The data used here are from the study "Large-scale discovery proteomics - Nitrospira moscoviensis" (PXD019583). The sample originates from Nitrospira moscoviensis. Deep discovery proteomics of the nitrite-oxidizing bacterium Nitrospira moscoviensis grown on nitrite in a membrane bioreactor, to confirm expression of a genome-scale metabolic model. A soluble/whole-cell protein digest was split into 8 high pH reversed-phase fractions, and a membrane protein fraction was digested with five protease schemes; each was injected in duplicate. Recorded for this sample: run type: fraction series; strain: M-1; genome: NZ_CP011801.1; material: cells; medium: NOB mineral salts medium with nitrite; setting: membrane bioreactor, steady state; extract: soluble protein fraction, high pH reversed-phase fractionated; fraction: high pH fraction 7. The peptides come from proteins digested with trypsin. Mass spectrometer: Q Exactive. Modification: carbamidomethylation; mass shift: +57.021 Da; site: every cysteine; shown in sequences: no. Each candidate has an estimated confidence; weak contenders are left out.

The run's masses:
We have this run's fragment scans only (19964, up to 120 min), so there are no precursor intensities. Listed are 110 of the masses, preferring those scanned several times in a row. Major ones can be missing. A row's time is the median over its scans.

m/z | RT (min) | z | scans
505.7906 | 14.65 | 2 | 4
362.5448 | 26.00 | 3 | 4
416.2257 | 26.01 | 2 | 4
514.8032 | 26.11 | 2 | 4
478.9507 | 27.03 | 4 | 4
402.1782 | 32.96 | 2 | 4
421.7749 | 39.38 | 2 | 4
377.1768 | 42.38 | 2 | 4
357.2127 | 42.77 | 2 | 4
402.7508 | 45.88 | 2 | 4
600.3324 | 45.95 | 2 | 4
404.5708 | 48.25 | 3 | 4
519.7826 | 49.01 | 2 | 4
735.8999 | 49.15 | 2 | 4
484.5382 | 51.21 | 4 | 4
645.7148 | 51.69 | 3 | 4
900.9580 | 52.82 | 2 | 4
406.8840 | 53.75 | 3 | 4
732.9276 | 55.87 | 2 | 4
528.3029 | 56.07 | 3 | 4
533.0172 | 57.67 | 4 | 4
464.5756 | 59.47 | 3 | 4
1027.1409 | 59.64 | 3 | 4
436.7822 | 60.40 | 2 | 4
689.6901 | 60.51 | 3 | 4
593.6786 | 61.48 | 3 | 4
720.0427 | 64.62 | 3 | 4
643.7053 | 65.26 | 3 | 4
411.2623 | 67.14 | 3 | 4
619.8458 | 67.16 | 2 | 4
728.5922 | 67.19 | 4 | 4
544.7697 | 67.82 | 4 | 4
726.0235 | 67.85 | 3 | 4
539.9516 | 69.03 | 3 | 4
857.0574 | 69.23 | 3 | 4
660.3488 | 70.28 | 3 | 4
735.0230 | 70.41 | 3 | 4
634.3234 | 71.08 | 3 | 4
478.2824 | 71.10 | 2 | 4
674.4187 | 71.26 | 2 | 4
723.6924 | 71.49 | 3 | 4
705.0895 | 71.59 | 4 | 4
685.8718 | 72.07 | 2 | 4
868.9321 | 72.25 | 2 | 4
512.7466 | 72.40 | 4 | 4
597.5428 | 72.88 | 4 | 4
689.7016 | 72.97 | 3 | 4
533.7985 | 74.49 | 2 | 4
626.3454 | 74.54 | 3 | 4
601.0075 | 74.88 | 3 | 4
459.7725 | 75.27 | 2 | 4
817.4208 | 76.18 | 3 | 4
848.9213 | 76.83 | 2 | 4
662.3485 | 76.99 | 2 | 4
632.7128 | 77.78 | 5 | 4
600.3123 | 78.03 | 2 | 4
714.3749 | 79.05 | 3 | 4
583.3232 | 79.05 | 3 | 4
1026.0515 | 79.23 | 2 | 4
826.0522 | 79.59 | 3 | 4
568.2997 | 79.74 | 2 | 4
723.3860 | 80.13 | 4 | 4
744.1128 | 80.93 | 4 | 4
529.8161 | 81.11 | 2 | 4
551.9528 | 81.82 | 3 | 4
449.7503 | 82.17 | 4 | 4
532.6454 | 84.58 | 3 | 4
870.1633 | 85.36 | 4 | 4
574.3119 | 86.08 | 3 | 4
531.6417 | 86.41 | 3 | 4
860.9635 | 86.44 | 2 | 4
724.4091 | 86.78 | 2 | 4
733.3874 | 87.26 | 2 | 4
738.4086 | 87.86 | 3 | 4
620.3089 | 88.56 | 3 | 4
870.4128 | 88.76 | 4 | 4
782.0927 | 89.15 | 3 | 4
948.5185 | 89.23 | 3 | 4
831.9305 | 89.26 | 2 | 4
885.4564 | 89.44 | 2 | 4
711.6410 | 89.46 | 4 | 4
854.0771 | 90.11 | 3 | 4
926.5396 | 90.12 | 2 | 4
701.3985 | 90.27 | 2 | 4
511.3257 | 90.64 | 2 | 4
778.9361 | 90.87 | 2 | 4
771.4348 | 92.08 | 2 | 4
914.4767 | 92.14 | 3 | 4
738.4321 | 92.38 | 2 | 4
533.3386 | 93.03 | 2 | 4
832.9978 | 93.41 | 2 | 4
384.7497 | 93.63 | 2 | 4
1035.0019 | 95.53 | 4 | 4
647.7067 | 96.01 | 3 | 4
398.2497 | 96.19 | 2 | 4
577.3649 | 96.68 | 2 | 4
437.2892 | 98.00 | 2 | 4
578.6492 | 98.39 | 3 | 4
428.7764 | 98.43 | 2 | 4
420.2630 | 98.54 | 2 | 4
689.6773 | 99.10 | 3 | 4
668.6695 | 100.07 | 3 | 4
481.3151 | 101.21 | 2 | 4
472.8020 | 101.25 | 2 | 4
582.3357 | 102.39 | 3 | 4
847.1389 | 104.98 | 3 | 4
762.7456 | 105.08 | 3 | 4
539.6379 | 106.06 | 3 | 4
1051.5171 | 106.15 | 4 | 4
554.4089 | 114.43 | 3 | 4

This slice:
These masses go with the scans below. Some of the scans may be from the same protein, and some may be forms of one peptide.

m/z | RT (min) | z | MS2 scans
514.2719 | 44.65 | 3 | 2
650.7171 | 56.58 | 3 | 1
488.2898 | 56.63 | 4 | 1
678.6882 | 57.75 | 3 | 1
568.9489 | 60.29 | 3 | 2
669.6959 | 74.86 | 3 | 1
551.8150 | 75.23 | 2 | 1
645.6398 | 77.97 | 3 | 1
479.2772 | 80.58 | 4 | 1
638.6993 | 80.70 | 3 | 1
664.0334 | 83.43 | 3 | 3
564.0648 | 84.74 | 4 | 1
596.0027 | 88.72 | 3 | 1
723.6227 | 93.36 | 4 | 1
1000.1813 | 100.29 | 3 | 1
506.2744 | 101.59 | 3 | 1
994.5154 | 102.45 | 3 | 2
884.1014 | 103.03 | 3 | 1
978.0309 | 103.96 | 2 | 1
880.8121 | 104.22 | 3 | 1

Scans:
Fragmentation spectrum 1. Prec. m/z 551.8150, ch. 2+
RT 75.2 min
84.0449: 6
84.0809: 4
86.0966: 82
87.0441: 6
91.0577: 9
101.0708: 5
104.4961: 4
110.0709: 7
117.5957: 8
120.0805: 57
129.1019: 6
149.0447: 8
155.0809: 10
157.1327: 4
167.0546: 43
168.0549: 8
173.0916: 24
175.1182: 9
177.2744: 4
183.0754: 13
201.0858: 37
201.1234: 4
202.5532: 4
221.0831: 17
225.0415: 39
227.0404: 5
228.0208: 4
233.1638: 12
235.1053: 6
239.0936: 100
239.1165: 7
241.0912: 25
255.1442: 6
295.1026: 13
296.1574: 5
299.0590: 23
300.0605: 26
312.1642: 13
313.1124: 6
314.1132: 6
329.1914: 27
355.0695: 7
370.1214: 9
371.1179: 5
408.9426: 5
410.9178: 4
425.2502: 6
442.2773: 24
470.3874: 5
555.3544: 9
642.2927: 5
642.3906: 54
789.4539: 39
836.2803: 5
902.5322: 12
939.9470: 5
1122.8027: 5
Interpreted peaks: {"imm L/I": 86.0966, "imm F": 120.0805, "y6": 642.3906, "y7": 789.4539, "b2": 201.0858, "y3": 329.1914, "y4": 442.2773, "a2": 173.0916, "y3-NH3": 312.1642, "b2-H2O": 183.0754, "y8": 902.5322, "int. GP": 155.0809, "y1": 175.1182, "y5": 555.3544, "imm E-H2O": 84.0449, "y2-NH3": 255.1442, "y4-NH3": 425.2502, "int. FS": 235.1053, "b3-H2O": 296.1574, "int. SI": 201.1234}
Peptide call: EALFSILGPR
Certainty: confident
Protein: Putative Ribosomal RNA small subunit methyltransferase D (NITMOv2_2053, A0A0K2GBZ6)

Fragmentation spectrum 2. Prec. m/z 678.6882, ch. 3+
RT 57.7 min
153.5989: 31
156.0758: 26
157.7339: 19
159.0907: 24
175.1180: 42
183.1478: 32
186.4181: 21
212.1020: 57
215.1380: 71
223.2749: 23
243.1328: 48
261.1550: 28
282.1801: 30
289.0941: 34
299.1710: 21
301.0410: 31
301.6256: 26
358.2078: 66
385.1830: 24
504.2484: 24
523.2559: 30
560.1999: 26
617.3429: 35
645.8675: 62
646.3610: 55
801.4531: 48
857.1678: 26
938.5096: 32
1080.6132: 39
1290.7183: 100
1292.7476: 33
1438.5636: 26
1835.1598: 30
Interpreted peaks: {"y13": 1290.7183, "a2": 215.1380, "y13²⁺": 645.8675, "b2": 243.1328, "y8": 801.4531, "y1": 175.1180, "y9": 938.5096, "int. PIA": 282.1801, "y5": 504.2484}
Peptide call: LEGGCQVPIAAHAILSGQGR
Certainty: fairly confident
Protein: Porphobilinogen deaminase (hemC, A0A0K2GB73)

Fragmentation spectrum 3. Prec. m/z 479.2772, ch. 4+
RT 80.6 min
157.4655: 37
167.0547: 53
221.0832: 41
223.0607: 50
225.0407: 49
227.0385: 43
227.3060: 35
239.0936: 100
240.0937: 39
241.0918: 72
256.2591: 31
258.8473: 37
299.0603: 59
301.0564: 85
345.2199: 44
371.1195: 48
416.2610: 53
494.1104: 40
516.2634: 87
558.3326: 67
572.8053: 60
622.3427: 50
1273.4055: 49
Interpreted peaks: {"b9²⁺": 516.2634, "y6": 558.3326, "b10²⁺": 572.8053, "y4": 416.2610, "b11²⁺": 622.3427, "y3": 345.2199}
Peptide call: KLRDGQFDAIVLAAAGLR
Certainty: fairly confident
Protein: Porphobilinogen deaminase (hemC, A0A0K2GB73)

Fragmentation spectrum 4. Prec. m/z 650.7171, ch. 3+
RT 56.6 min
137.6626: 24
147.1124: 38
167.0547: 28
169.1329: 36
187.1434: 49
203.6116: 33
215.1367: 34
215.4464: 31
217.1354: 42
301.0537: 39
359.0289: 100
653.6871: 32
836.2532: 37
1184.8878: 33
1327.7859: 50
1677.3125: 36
Interpreted peaks: {"y12": 1327.7859, "a2": 187.1434, "y1": 147.1124, "b2": 215.1367}
Peptide call: ITGITHPTGKPVEILFVK
Certainty: tentative
Protein: S-adenosylmethionine:tRNA ribosyltransferase-isomerase (queA, A0A0K2G8N3), if the peptide is right

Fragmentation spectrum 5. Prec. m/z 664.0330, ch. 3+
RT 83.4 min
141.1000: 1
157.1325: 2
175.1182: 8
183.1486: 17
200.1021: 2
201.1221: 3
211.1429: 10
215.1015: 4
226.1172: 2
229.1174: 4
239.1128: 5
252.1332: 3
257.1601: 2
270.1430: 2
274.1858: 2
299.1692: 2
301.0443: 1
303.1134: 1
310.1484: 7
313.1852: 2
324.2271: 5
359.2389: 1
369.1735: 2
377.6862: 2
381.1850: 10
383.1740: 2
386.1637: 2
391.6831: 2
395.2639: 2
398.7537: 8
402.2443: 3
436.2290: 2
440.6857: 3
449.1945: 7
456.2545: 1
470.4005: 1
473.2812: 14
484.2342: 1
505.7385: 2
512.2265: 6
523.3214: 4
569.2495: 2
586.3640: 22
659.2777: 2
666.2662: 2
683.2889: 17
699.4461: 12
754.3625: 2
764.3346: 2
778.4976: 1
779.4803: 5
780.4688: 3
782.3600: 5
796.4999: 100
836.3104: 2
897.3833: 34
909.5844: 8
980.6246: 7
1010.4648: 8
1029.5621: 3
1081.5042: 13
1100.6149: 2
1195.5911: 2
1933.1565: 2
Interpreted peaks: {"y7": 796.4999, "b9": 897.3833, "y5": 586.3640, "b7": 683.2889, "int. LP-CO": 183.1486, "y4": 473.2812, "b11": 1081.5042, "y6": 699.4461, "int. LP": 211.1429, "b4": 381.1850, "y8": 909.5844, "y1": 175.1182, "b10": 1010.4648, "y7²⁺": 398.7537, "b3": 310.1484, "b9²⁺": 449.1945, "y9": 980.6246, "b5": 512.2265, "int. LPL": 324.2271, "b8": 782.3600, "b2": 239.1128, "y7-NH3": 779.4803, "int. VD": 215.1015, "int. PLLAQ": 523.3214, "int. DL": 229.1174, "int. DL-CO": 201.1221, "y3": 402.2443, "b9-NH3²⁺": 440.6857, "b8²⁺": 391.6831, "y2-NH3": 257.1601, "a8": 754.3625, "b6": 569.2495, "y2": 274.1858, "b10²⁺": 505.7385, "int. LAQ": 313.1852, "int. LALP": 395.2639, "b7-NH3": 666.2662, "int. GNVD": 386.1637, "int. AQV": 299.1692, "int. AQ": 200.1021, "y4-NH3": 456.2545, "a5": 484.2342, "int. MGN": 303.1134}
Peptide call: THAAMGNVDLALPLLAQVR
Certainty: confident
Protein: Putative Extracellular ligand-binding receptor (NITMOv2_3703, A0A0K2GGK7)

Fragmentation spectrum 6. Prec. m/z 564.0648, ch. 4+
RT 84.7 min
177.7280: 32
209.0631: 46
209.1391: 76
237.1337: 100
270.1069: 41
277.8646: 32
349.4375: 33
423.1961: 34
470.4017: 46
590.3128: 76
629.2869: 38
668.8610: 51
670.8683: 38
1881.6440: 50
Interpreted peaks: {"b2": 237.1337, "a2": 209.1391, "y5": 590.3128, "b13²⁺": 668.8610, "int. PGD": 270.1069, "b4": 423.1961}
Peptide call: HVADLPALLHPGDLLVLNDTK selected as M+2
Certainty: tentative
Protein: S-adenosylmethionine:tRNA ribosyltransferase-isomerase (queA, A0A0K2G8N3), if the peptide is right

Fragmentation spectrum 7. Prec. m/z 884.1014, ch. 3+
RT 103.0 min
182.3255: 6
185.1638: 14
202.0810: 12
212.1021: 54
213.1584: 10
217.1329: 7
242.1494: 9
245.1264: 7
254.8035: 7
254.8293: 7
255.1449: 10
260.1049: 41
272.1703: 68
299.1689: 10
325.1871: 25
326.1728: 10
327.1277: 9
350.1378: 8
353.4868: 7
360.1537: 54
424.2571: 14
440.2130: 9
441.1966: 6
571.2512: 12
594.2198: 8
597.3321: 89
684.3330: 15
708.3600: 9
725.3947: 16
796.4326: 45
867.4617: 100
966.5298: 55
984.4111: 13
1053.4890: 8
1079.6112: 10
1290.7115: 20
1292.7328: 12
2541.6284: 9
Interpreted peaks: {"y8": 867.4617, "y5": 597.3321, "y2": 272.1703, "y9": 966.5298, "int. PN": 212.1021, "int. FDP": 360.1537, "y7": 796.4326, "b2": 260.1049, "int. PNL": 325.1871, "y12": 1290.7115, "y6": 725.3947, "int. LV-CO": 185.1638, "b8": 984.4111, "y2-NH3": 255.1449, "int. LV": 213.1584, "y10": 1079.6112, "y5²⁺": 299.1689, "int. DPNL": 440.2130, "int. DPN": 327.1277, "y6-NH3": 708.3600, "int. QL": 242.1494}
Peptide call: MQLSDFDFP[Oxidation]FDPNLVAAQPVEPR selected as M+1
Certainty: fairly confident
Protein: S-adenosylmethionine:tRNA ribosyltransferase-isomerase (queA, A0A0K2G8N3)

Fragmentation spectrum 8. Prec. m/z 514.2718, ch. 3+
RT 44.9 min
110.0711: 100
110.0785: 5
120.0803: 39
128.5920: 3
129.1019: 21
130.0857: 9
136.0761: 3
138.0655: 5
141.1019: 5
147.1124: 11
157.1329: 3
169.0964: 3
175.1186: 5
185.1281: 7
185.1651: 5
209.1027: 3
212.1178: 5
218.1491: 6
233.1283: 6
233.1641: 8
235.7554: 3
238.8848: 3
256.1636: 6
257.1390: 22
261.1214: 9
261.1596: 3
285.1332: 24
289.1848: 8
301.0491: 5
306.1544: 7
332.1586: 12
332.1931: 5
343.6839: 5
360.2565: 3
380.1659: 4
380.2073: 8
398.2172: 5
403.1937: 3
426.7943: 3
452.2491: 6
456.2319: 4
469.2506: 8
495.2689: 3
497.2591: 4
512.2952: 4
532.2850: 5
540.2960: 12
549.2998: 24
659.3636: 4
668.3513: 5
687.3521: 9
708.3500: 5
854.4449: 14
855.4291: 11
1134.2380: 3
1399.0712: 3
Interpreted peaks: {"imm H": 110.0711, "imm F": 120.0803, "b2": 285.1332, "y5": 549.2998, "a2": 257.1390, "y1-H2O": 129.1019, "y8": 854.4449, "b5": 540.2960, "int. PYA": 332.1586, "y1": 147.1124, "b6": 687.3521, "int. PY": 261.1214, "y1-NH3": 130.0857, "b4": 469.2506, "int. FL-CO": 233.1641, "b3-H2O": 380.2073, "y3": 289.1848, "int. PAH": 306.1544, "int. LA": 185.1281, "int. LAA": 256.1636, "y4": 452.2491, "int. PY-CO": 233.1283, "y2": 218.1491, "int. FLA": 332.1931, "b3": 398.2172, "y6²⁺": 343.6839, "int. PA-CO": 141.1019, "a5": 512.2952, "a6": 659.3636, "int. PYAA": 403.1937, "int. LA-CO": 157.1329, "int. AH": 209.1027, "imm Y": 136.0761, "int. PA": 169.0964, "int. FL": 261.1596}
Peptide call: HFLAAFPAHPYAAK
Certainty: confident
Protein: Putative Extracellular ligand-binding receptor (NITMOv2_3703, A0A0K2GGK7)

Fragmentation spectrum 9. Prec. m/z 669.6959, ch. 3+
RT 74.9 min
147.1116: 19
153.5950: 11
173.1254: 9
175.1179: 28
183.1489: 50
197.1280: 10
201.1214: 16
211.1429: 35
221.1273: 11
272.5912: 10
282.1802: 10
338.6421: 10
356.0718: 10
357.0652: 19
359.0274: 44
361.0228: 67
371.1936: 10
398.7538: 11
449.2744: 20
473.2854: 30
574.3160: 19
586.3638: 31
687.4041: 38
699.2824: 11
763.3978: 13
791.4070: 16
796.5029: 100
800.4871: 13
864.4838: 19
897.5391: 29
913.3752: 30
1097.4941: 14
Interpreted peaks: {"y7": 796.5029, "y5": 586.3638, "b9": 913.3752, "y4": 473.2854, "y1": 175.1179, "b11": 1097.4941, "y7²⁺": 398.7538, "b7": 699.2824, "int. ALP": 282.1802}
Peptide call: THAAM[Oxidation]GNVDLALPLLAQVR selected as M+1
Certainty: fairly confident
Protein: Putative Extracellular ligand-binding receptor (NITMOv2_3703, A0A0K2GGK7)

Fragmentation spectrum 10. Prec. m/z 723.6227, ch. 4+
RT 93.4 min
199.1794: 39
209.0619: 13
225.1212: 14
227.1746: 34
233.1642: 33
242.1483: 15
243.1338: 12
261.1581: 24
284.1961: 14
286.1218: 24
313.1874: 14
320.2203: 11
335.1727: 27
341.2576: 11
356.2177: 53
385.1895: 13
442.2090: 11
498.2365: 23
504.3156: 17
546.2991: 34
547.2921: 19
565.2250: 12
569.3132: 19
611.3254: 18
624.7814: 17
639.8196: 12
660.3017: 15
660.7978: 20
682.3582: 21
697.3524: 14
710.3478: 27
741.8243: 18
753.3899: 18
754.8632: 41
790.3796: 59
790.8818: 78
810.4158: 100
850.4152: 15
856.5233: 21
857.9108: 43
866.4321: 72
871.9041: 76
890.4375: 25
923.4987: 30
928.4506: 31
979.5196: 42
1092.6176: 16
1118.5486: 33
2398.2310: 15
Interpreted peaks: {"y8": 810.4158, "b14²⁺ M+1": 790.8818, "b15²⁺": 871.9041, "b14²⁺": 790.3796, "b13²⁺": 754.8632, "a2": 233.1642, "b16²⁺": 928.4506, "y9": 923.4987, "y3": 335.1727, "b2": 261.1581, "y4": 498.2365, "y6": 682.3582, "y7": 753.3899, "y5": 611.3254, "int. LGA": 242.1483, "int. LLG": 284.1961, "b12²⁺": 697.3524, "int. LGAA": 313.1874}
Peptide call: FLTTAPRPEHQDDAYLLLGAALYGMK
Certainty: confident
Protein: Putative Extracellular ligand-binding receptor (NITMOv2_3703, A0A0K2GGK7)

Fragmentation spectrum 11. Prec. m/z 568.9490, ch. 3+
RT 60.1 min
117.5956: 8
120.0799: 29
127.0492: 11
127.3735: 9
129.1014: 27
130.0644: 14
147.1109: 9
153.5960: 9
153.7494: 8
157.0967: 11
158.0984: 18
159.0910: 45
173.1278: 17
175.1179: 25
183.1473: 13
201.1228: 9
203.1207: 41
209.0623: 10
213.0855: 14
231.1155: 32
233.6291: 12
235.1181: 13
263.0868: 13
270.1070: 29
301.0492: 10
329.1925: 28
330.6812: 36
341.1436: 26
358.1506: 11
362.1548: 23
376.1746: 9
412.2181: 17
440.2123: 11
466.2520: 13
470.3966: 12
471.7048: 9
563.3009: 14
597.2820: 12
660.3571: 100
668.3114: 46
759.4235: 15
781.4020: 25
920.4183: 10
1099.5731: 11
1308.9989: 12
Interpreted peaks: {"y6": 660.3571, "a2": 203.1207, "y6²⁺": 330.6812, "b2": 231.1155, "int. PDG": 270.1070, "y3": 329.1925, "int. PDGA": 341.1436, "y1": 175.1179, "b3": 362.1548, "y7": 759.4235, "int. PD": 213.0855, "y5": 563.3009, "y4": 466.2520, "int. PH": 235.1181, "int. MM": 263.0868, "y4²⁺": 233.6291, "int. PDGAV": 440.2123, "y11": 1099.5731}
Peptide call: MVMMLPDGAVPPHPGR
Certainty: confident
Protein: Histidine--tRNA ligase (hisS, A0A0K2GJW2)

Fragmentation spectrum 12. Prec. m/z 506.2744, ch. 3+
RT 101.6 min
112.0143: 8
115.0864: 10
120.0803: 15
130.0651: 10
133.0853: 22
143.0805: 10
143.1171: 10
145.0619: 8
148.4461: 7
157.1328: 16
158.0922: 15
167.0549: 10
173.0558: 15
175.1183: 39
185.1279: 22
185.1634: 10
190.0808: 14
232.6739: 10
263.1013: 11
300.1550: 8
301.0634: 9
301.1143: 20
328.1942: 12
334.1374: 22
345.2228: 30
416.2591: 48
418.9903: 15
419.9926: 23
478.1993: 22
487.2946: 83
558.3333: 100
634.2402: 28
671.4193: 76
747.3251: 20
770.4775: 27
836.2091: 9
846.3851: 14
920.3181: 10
Relative to scan 3, this peptide measures about 397.28 Da lighter. Recurring here: scan 3's y3, y4 and y6.
Interpreted peaks: {"y6": 558.3333, "y5": 487.2946, "y7": 671.4193, "y4": 416.2591, "y1": 175.1183, "y3": 345.2228, "b6": 634.2402, "y8": 770.4775, "int. AI": 185.1279, "int. FDA": 334.1374, "b3": 301.1143, "b7": 747.3251, "int. AI-CO": 157.1328, "b2": 173.0558, "imm F": 120.0803, "y1-NH3": 158.0922, "b8": 846.3851, "y3-NH3": 328.1942, "int. FD": 263.1013, "int. AA-CO": 115.0864, "int. AA": 143.0805, "int. DAI": 300.1550, "a2": 145.0619}
Peptide call: DGQFDAIVLAAAGLR
Certainty: confident
Protein: Porphobilinogen deaminase (hemC, A0A0K2GB73)

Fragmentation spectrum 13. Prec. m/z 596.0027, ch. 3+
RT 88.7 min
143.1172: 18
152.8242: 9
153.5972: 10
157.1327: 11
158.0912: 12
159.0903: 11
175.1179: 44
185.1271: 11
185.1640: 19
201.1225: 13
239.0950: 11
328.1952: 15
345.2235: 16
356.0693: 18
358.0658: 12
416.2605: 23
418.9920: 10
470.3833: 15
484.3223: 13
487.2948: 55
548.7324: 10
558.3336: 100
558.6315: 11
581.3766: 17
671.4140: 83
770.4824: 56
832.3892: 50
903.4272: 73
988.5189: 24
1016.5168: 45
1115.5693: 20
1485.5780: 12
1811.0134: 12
Against scan 3, this peptide measures about 128.09 Da lighter. Recurring here: that scan's y3, y4 and y6.
Interpreted peaks: {"y6": 558.3336, "y7": 671.4140, "b8": 903.4272, "y8": 770.4824, "y5": 487.2948, "b7": 832.3892, "b9": 1016.5168, "y1": 175.1179, "a9": 988.5189, "y4": 416.2605, "b10": 1115.5693, "y3": 345.2235, "y3-NH3": 328.1952, "y1-NH3": 158.0912, "int. AI-CO": 157.1327, "int. AI": 185.1271}
Peptide call: LRDGQFDAIVLAAAGLR
Certainty: confident
Protein: Porphobilinogen deaminase (hemC, A0A0K2GB73)

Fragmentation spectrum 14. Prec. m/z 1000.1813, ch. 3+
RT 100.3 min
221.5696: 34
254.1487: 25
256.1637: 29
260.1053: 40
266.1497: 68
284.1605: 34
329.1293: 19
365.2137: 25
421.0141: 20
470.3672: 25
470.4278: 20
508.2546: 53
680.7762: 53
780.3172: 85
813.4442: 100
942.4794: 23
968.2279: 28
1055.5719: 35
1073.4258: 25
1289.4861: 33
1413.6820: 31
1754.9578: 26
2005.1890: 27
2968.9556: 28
Interpreted peaks: {"y7": 813.4442, "int. PVS-H2O": 266.1497, "b2": 260.1053, "y9": 1055.5719, "int. PVS": 284.1605, "b13": 1413.6820, "y16": 1754.9578, "y8": 942.4794, "b3-H2O": 329.1293}
Peptide call: MQSIITM[Oxidation]LHDGGIPVSVFIEPDLNQVK selected as M+1
Certainty: tentative
Protein: Pyridoxine 5'-phosphate synthase (pdxJ, A0A0K2GIY9), if the peptide is right

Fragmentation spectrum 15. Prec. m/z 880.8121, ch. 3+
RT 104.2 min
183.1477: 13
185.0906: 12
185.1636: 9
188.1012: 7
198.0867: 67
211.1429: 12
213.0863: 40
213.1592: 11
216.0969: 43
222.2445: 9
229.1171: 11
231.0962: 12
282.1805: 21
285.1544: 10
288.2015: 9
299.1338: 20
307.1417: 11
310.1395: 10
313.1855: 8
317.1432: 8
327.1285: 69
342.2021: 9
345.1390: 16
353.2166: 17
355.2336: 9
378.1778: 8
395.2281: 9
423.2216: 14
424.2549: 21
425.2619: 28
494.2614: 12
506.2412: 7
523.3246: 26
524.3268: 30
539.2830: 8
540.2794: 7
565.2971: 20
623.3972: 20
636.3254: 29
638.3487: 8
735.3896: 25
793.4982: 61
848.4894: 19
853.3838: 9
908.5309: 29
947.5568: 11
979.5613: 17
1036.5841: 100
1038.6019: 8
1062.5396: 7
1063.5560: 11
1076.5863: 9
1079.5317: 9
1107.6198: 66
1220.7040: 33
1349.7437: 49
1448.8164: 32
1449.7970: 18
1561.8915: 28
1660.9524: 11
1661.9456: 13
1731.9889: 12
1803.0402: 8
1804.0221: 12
Interpreted peaks: {"y10": 1036.5841, "b4-H2O": 327.1285, "b3-H2O": 198.0867, "y11": 1107.6198, "y7": 793.4982, "y13": 1349.7437, "b3": 216.0969, "int. PD": 213.0863, "y12": 1220.7040, "y14": 1448.8164, "y4": 524.3268, "y8": 908.5309, "y15": 1561.8915, "y3": 425.2619, "int. PLAAAV": 523.3246, "int. PLA": 282.1805, "int. PLAAA": 424.2549, "int. PDPLAA": 565.2971, "y5": 623.3972, "y9": 979.5613, "int. PLAA": 353.2166, "b4": 345.1390, "int. PDPL": 423.2216, "int. PL-CO": 183.1477, "y16 M+1": 1661.9456, "int. TE": 231.0962, "y17": 1731.9889, "int. PDPLA": 494.2614, "int. PL": 211.1429, "int. PD-CO": 185.0906, "int. VE": 229.1171, "int. VL": 213.1592, "y16": 1660.9524, "int. PDP": 310.1395, "int. LVE": 342.2021, "y2": 288.2015, "int. AAVL": 355.2336, "b12": 1079.5317, "int. VL-CO": 185.1636, "a4": 317.1432, "int. AAAV": 313.1855, "y18": 1803.0402, "a3": 188.1012}
Peptide call: GGTEPDPLAAAVLVELAGADGLVVHLR
Certainty: confident
Protein: Pyridoxine 5'-phosphate synthase (pdxJ, A0A0K2GIY9)

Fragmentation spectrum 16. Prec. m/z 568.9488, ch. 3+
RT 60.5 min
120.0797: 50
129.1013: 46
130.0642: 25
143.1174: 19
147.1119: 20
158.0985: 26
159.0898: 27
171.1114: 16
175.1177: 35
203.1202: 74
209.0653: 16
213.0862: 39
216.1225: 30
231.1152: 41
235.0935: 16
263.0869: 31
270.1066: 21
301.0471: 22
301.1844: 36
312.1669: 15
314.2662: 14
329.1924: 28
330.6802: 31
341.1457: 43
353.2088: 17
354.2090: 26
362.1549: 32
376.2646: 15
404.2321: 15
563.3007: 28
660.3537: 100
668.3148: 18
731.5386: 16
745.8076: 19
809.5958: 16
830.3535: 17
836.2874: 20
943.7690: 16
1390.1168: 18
The same precursor as scan 11 and at about the same time. Shared peaks include that scan's b2, b3, y1, y3, y5, y6 and y6²⁺.
Interpreted peaks: {"y6": 660.3537, "a2": 203.1202, "int. PDGA": 341.1457, "b2": 231.1152, "y1": 175.1177, "b3": 362.1549, "y6²⁺": 330.6802, "y5": 563.3007, "y3": 329.1924, "int. PDG": 270.1066, "y3-NH3": 312.1669}
Peptide call: MVMMLPDGAVPPHPGR
Certainty: fairly confident
Protein: Histidine--tRNA ligase (hisS, A0A0K2GJW2)

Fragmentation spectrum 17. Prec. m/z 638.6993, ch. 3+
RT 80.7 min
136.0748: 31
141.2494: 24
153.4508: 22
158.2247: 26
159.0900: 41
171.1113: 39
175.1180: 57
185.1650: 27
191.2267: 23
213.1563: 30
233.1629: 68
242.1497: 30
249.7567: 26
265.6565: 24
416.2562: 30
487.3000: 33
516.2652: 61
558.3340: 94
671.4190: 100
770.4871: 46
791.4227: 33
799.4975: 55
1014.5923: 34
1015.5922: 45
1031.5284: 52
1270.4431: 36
The same neutral mass as scan 3, at another charge and at about the same time. Recurring here: scan 3's b9²⁺, y4 and y6.
Interpreted peaks: {"y7": 671.4190, "y6": 558.3340, "b9²⁺": 516.2652, "y1": 175.1180, "b9": 1031.5284, "y8": 770.4871, "int. GL": 171.1113, "y5": 487.3000, "int. AGL": 242.1497, "y4": 416.2562}
Peptide call: KLRDGQFDAIVLAAAGLR
Certainty: fairly confident
Protein: Porphobilinogen deaminase (hemC, A0A0K2GB73)

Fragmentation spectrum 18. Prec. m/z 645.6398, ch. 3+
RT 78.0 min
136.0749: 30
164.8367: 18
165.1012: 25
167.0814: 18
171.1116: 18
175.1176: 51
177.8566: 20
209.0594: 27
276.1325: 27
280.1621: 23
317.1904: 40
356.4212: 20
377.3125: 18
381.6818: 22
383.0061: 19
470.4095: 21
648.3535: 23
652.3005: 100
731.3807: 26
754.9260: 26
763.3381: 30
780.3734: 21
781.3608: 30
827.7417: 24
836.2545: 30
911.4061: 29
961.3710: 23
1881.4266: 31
Interpreted peaks: {"y6": 652.3005, "y1": 175.1176, "y3": 317.1904, "y7-NH3": 763.3381, "imm Y": 136.0749, "y8": 911.4061, "b2": 276.1325, "y7-H2O²⁺": 381.6818}
Peptide call: FQTTPSLFTMQGYDAAR selected as M+1
Certainty: fairly confident
Protein: Putative Extracellular ligand-binding receptor (NITMOv2_3703, A0A0K2GGK7)

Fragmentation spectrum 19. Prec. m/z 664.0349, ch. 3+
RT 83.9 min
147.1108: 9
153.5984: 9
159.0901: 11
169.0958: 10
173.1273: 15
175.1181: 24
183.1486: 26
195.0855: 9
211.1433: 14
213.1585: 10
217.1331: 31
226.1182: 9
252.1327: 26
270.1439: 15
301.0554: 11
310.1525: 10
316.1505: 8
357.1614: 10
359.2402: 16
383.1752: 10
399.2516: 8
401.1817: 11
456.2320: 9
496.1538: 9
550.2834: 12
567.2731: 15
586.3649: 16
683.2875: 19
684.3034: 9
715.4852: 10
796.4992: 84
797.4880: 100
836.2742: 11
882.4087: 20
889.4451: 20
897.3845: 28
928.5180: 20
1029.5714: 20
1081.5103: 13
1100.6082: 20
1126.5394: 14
The same precursor as scan 5 and at about the same time. Shared peaks include that scan's b3, b7, b9, b11, y1, y5 and y7.
Interpreted peaks: {"y7": 796.4992, "b9": 897.3845, "y1": 175.1181, "b7": 683.2875, "y5": 586.3649, "b11": 1081.5103, "b3": 310.1525}
Peptide call: THAAMGNVDLALPLLAQVR
Certainty: fairly confident
Protein: Putative Extracellular ligand-binding receptor (NITMOv2_3703, A0A0K2GGK7)

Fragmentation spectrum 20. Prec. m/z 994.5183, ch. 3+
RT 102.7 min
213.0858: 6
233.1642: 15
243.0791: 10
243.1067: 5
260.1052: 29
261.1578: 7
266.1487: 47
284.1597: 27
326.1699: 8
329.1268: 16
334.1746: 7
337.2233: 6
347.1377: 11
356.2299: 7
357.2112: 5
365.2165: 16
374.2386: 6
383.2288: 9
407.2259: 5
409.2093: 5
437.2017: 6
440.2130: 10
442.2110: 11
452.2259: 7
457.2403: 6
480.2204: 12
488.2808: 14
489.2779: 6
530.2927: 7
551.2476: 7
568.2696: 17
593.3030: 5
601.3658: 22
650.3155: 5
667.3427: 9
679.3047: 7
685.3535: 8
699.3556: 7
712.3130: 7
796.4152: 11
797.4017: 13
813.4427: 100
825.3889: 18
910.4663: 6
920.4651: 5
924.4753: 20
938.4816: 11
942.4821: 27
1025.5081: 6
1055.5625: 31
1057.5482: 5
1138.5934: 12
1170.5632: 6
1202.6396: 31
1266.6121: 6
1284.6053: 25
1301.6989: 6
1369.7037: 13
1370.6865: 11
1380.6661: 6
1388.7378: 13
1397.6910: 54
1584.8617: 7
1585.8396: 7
Interpreted peaks: {"y7": 813.4427, "b13": 1397.6910, "int. PVS-H2O": 266.1487, "y9": 1055.5625, "y10": 1202.6396, "b2": 260.1052, "int. PVS": 284.1597, "y8": 942.4821, "b12": 1284.6053, "y5": 601.3658, "y8-H2O": 924.4753, "int. PDLNQ": 568.2696, "b3-H2O": 329.1268, "int. FI-CO": 233.1642, "y4": 488.2808, "y12": 1388.7378, "b15²⁺": 797.4017, "b3": 347.1377, "b4-H2O": 442.2110, "y7-NH3": 796.4152, "int. PDLN": 440.2130, "b2-NH3": 243.0791, "int. PDLNQV": 667.3427, "int. PVSV": 383.2288, "int. PDL": 326.1699, "int. FI": 261.1578, "y14": 1584.8617, "int. PVSVF": 530.2927, "y3-H2O": 356.2299, "int. SVF": 334.1746, "b13²⁺": 699.3556, "int. PD": 213.0858, "b13-NH3": 1380.6661, "y3": 374.2386, "y11": 1301.6989, "b10": 1170.5632, "int. NQ": 243.1067, "y10-NH3²⁺": 593.3030, "y7²⁺": 407.2259, "y3-NH3": 357.2112}
Peptide call: MQSIITMLHDGGIPVSVFIEPDLNQVK
Certainty: confident
Protein: Pyridoxine 5'-phosphate synthase (pdxJ, A0A0K2GIY9)

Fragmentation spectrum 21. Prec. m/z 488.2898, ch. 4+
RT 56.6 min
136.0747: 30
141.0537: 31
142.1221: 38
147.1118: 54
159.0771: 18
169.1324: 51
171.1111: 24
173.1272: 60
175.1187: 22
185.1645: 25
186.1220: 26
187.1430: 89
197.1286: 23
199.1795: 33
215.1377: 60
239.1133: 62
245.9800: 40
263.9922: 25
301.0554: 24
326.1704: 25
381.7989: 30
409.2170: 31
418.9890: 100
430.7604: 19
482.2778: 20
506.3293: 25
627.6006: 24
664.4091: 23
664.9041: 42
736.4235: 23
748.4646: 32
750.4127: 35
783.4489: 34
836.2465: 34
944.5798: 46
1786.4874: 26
Interpreted peaks: {"a2": 187.1430, "b2": 215.1377, "y1": 147.1118, "y8": 944.5798, "y14²⁺": 783.4489, "y6": 748.4646, "int. GITH": 409.2170, "int. PVE": 326.1704, "y4": 506.3293, "y12²⁺": 664.4091, "y3²⁺": 197.1286, "b14³⁺": 482.2778}
Peptide call: ITGITHPTGKPVEILFVK
Certainty: fairly confident
Protein: S-adenosylmethionine:tRNA ribosyltransferase-isomerase (queA, A0A0K2G8N3)

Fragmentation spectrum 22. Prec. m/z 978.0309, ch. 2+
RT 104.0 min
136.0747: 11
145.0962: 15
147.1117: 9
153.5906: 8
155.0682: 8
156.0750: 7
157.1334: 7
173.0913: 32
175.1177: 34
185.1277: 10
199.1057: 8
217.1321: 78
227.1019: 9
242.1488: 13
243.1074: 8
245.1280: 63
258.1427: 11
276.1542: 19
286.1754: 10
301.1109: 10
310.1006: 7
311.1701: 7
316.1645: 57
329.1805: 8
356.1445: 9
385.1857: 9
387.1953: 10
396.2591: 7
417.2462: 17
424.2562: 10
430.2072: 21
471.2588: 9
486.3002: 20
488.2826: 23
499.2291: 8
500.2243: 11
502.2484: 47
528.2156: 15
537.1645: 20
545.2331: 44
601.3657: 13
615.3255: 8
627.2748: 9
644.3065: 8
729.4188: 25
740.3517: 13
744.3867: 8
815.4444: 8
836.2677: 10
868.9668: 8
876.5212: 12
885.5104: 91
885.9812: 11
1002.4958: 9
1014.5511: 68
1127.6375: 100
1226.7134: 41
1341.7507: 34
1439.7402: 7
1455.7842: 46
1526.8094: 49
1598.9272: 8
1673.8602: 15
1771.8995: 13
Interpreted peaks: {"y10": 1127.6375, "y8": 885.5104, "int. PF-CO": 217.1321, "y9": 1014.5511, "int. PF": 245.1280, "int. APF": 316.1645, "y14": 1526.8094, "y13": 1455.7842, "int. PFAND": 545.2331, "y11": 1226.7134, "y1": 175.1177, "y12": 1341.7507, "y6": 729.4188, "y4": 488.2826, "int. PFAN": 430.2072, "y3": 417.2462, "y15": 1673.8602, "int. QL": 242.1488, "y5": 601.3657, "y16²⁺": 885.9812, "b2": 185.1277, "int. AND": 301.1109, "y4-NH3": 471.2588, "a2": 157.1334}
Peptide call: LAPFANDVLEGVQLALER
Certainty: confident
Protein: Putative Extracellular ligand-binding receptor (NITMOv2_3703, A0A0K2GGK7)

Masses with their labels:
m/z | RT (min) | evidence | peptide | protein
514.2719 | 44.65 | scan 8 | HFLAAFPAHPYAAK | Putative Extracellular ligand-binding receptor (A0A0K2GGK7)
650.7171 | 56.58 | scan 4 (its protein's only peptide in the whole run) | ITGITHPTGKPVEILFVK (uncertain) | queA, if the peptide is right (rests on one peptide)
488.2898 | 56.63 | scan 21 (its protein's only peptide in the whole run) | ITGITHPTGKPVEILFVK | queA (rests on one peptide)
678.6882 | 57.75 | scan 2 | LEGGCQVPIAAHAILSGQGR | hemC
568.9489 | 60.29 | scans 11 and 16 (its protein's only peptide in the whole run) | MVMMLPDGAVPPHPGR | hisS (rests on one peptide)
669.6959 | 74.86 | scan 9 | THAAM[Oxidation]GNVDLALPLLAQVR selected as M+1 | Putative Extracellular ligand-binding receptor (A0A0K2GGK7)
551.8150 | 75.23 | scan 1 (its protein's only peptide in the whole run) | EALFSILGPR | Putative Ribosomal RNA small subunit methyltransferase D (A0A0K2GBZ6) (rests on one peptide)
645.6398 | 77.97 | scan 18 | FQTTPSLFTMQGYDAAR selected as M+1 | Putative Extracellular ligand-binding receptor (A0A0K2GGK7)
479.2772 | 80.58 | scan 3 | KLRDGQFDAIVLAAAGLR | hemC
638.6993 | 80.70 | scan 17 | KLRDGQFDAIVLAAAGLR | hemC
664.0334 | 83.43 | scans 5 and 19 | THAAMGNVDLALPLLAQVR | Putative Extracellular ligand-binding receptor (A0A0K2GGK7)
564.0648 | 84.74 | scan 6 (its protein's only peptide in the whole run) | HVADLPALLHPGDLLVLNDTK selected as M+2 (uncertain) | queA, if the peptide is right (rests on one peptide)
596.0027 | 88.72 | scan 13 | LRDGQFDAIVLAAAGLR | hemC
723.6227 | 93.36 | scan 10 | FLTTAPRPEHQDDAYLLLGAALYGMK | Putative Extracellular ligand-binding receptor (A0A0K2GGK7)
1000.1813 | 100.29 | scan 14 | MQSIITM[Oxidation]LHDGGIPVSVFIEPDLNQVK selected as M+1 (uncertain) | pdxJ, if the peptide is right
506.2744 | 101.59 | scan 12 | DGQFDAIVLAAAGLR | hemC
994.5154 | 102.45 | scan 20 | MQSIITMLHDGGIPVSVFIEPDLNQVK | pdxJ
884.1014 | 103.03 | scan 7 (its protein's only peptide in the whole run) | MQLSDFDFP[Oxidation]FDPNLVAAQPVEPR selected as M+1 | queA (rests on one peptide)
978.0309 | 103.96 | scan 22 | LAPFANDVLEGVQLALER | Putative Extracellular ligand-binding receptor (A0A0K2GGK7)
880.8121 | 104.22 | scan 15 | GGTEPDPLAAAVLVELAGADGLVVHLR | pdxJ

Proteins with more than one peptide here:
- Scans 2, 3, 12, 13 and 17: 4 peptides of Porphobilinogen deaminase (hemC, A0A0K2GB73). These scans cover residues 163-180 and 243-262 of its 315 residues.
- Scans 5, 8, 9, 10, 18, 19 and 22: 5 peptides of Putative Extracellular ligand-binding receptor (NITMOv2_3703, A0A0K2GGK7). These scans cover residues 71-96, 128-146, 250-263, 292-309 and 576-592 of its 651 residues.
- Scans 7 and 21: 2 peptides of S-adenosylmethionine:tRNA ribosyltransferase-isomerase (queA, A0A0K2G8N3). These scans cover residues 1-23 and 68-85 of its 339 residues. Scans 4 and 6 may belong here too.
- Scans 15 and 20: 2 peptides of Pyridoxine 5'-phosphate synthase (pdxJ, A0A0K2GIY9). These scans cover residues 19-45 and 114-140 of its 237 residues. Scan 14 may belong here too.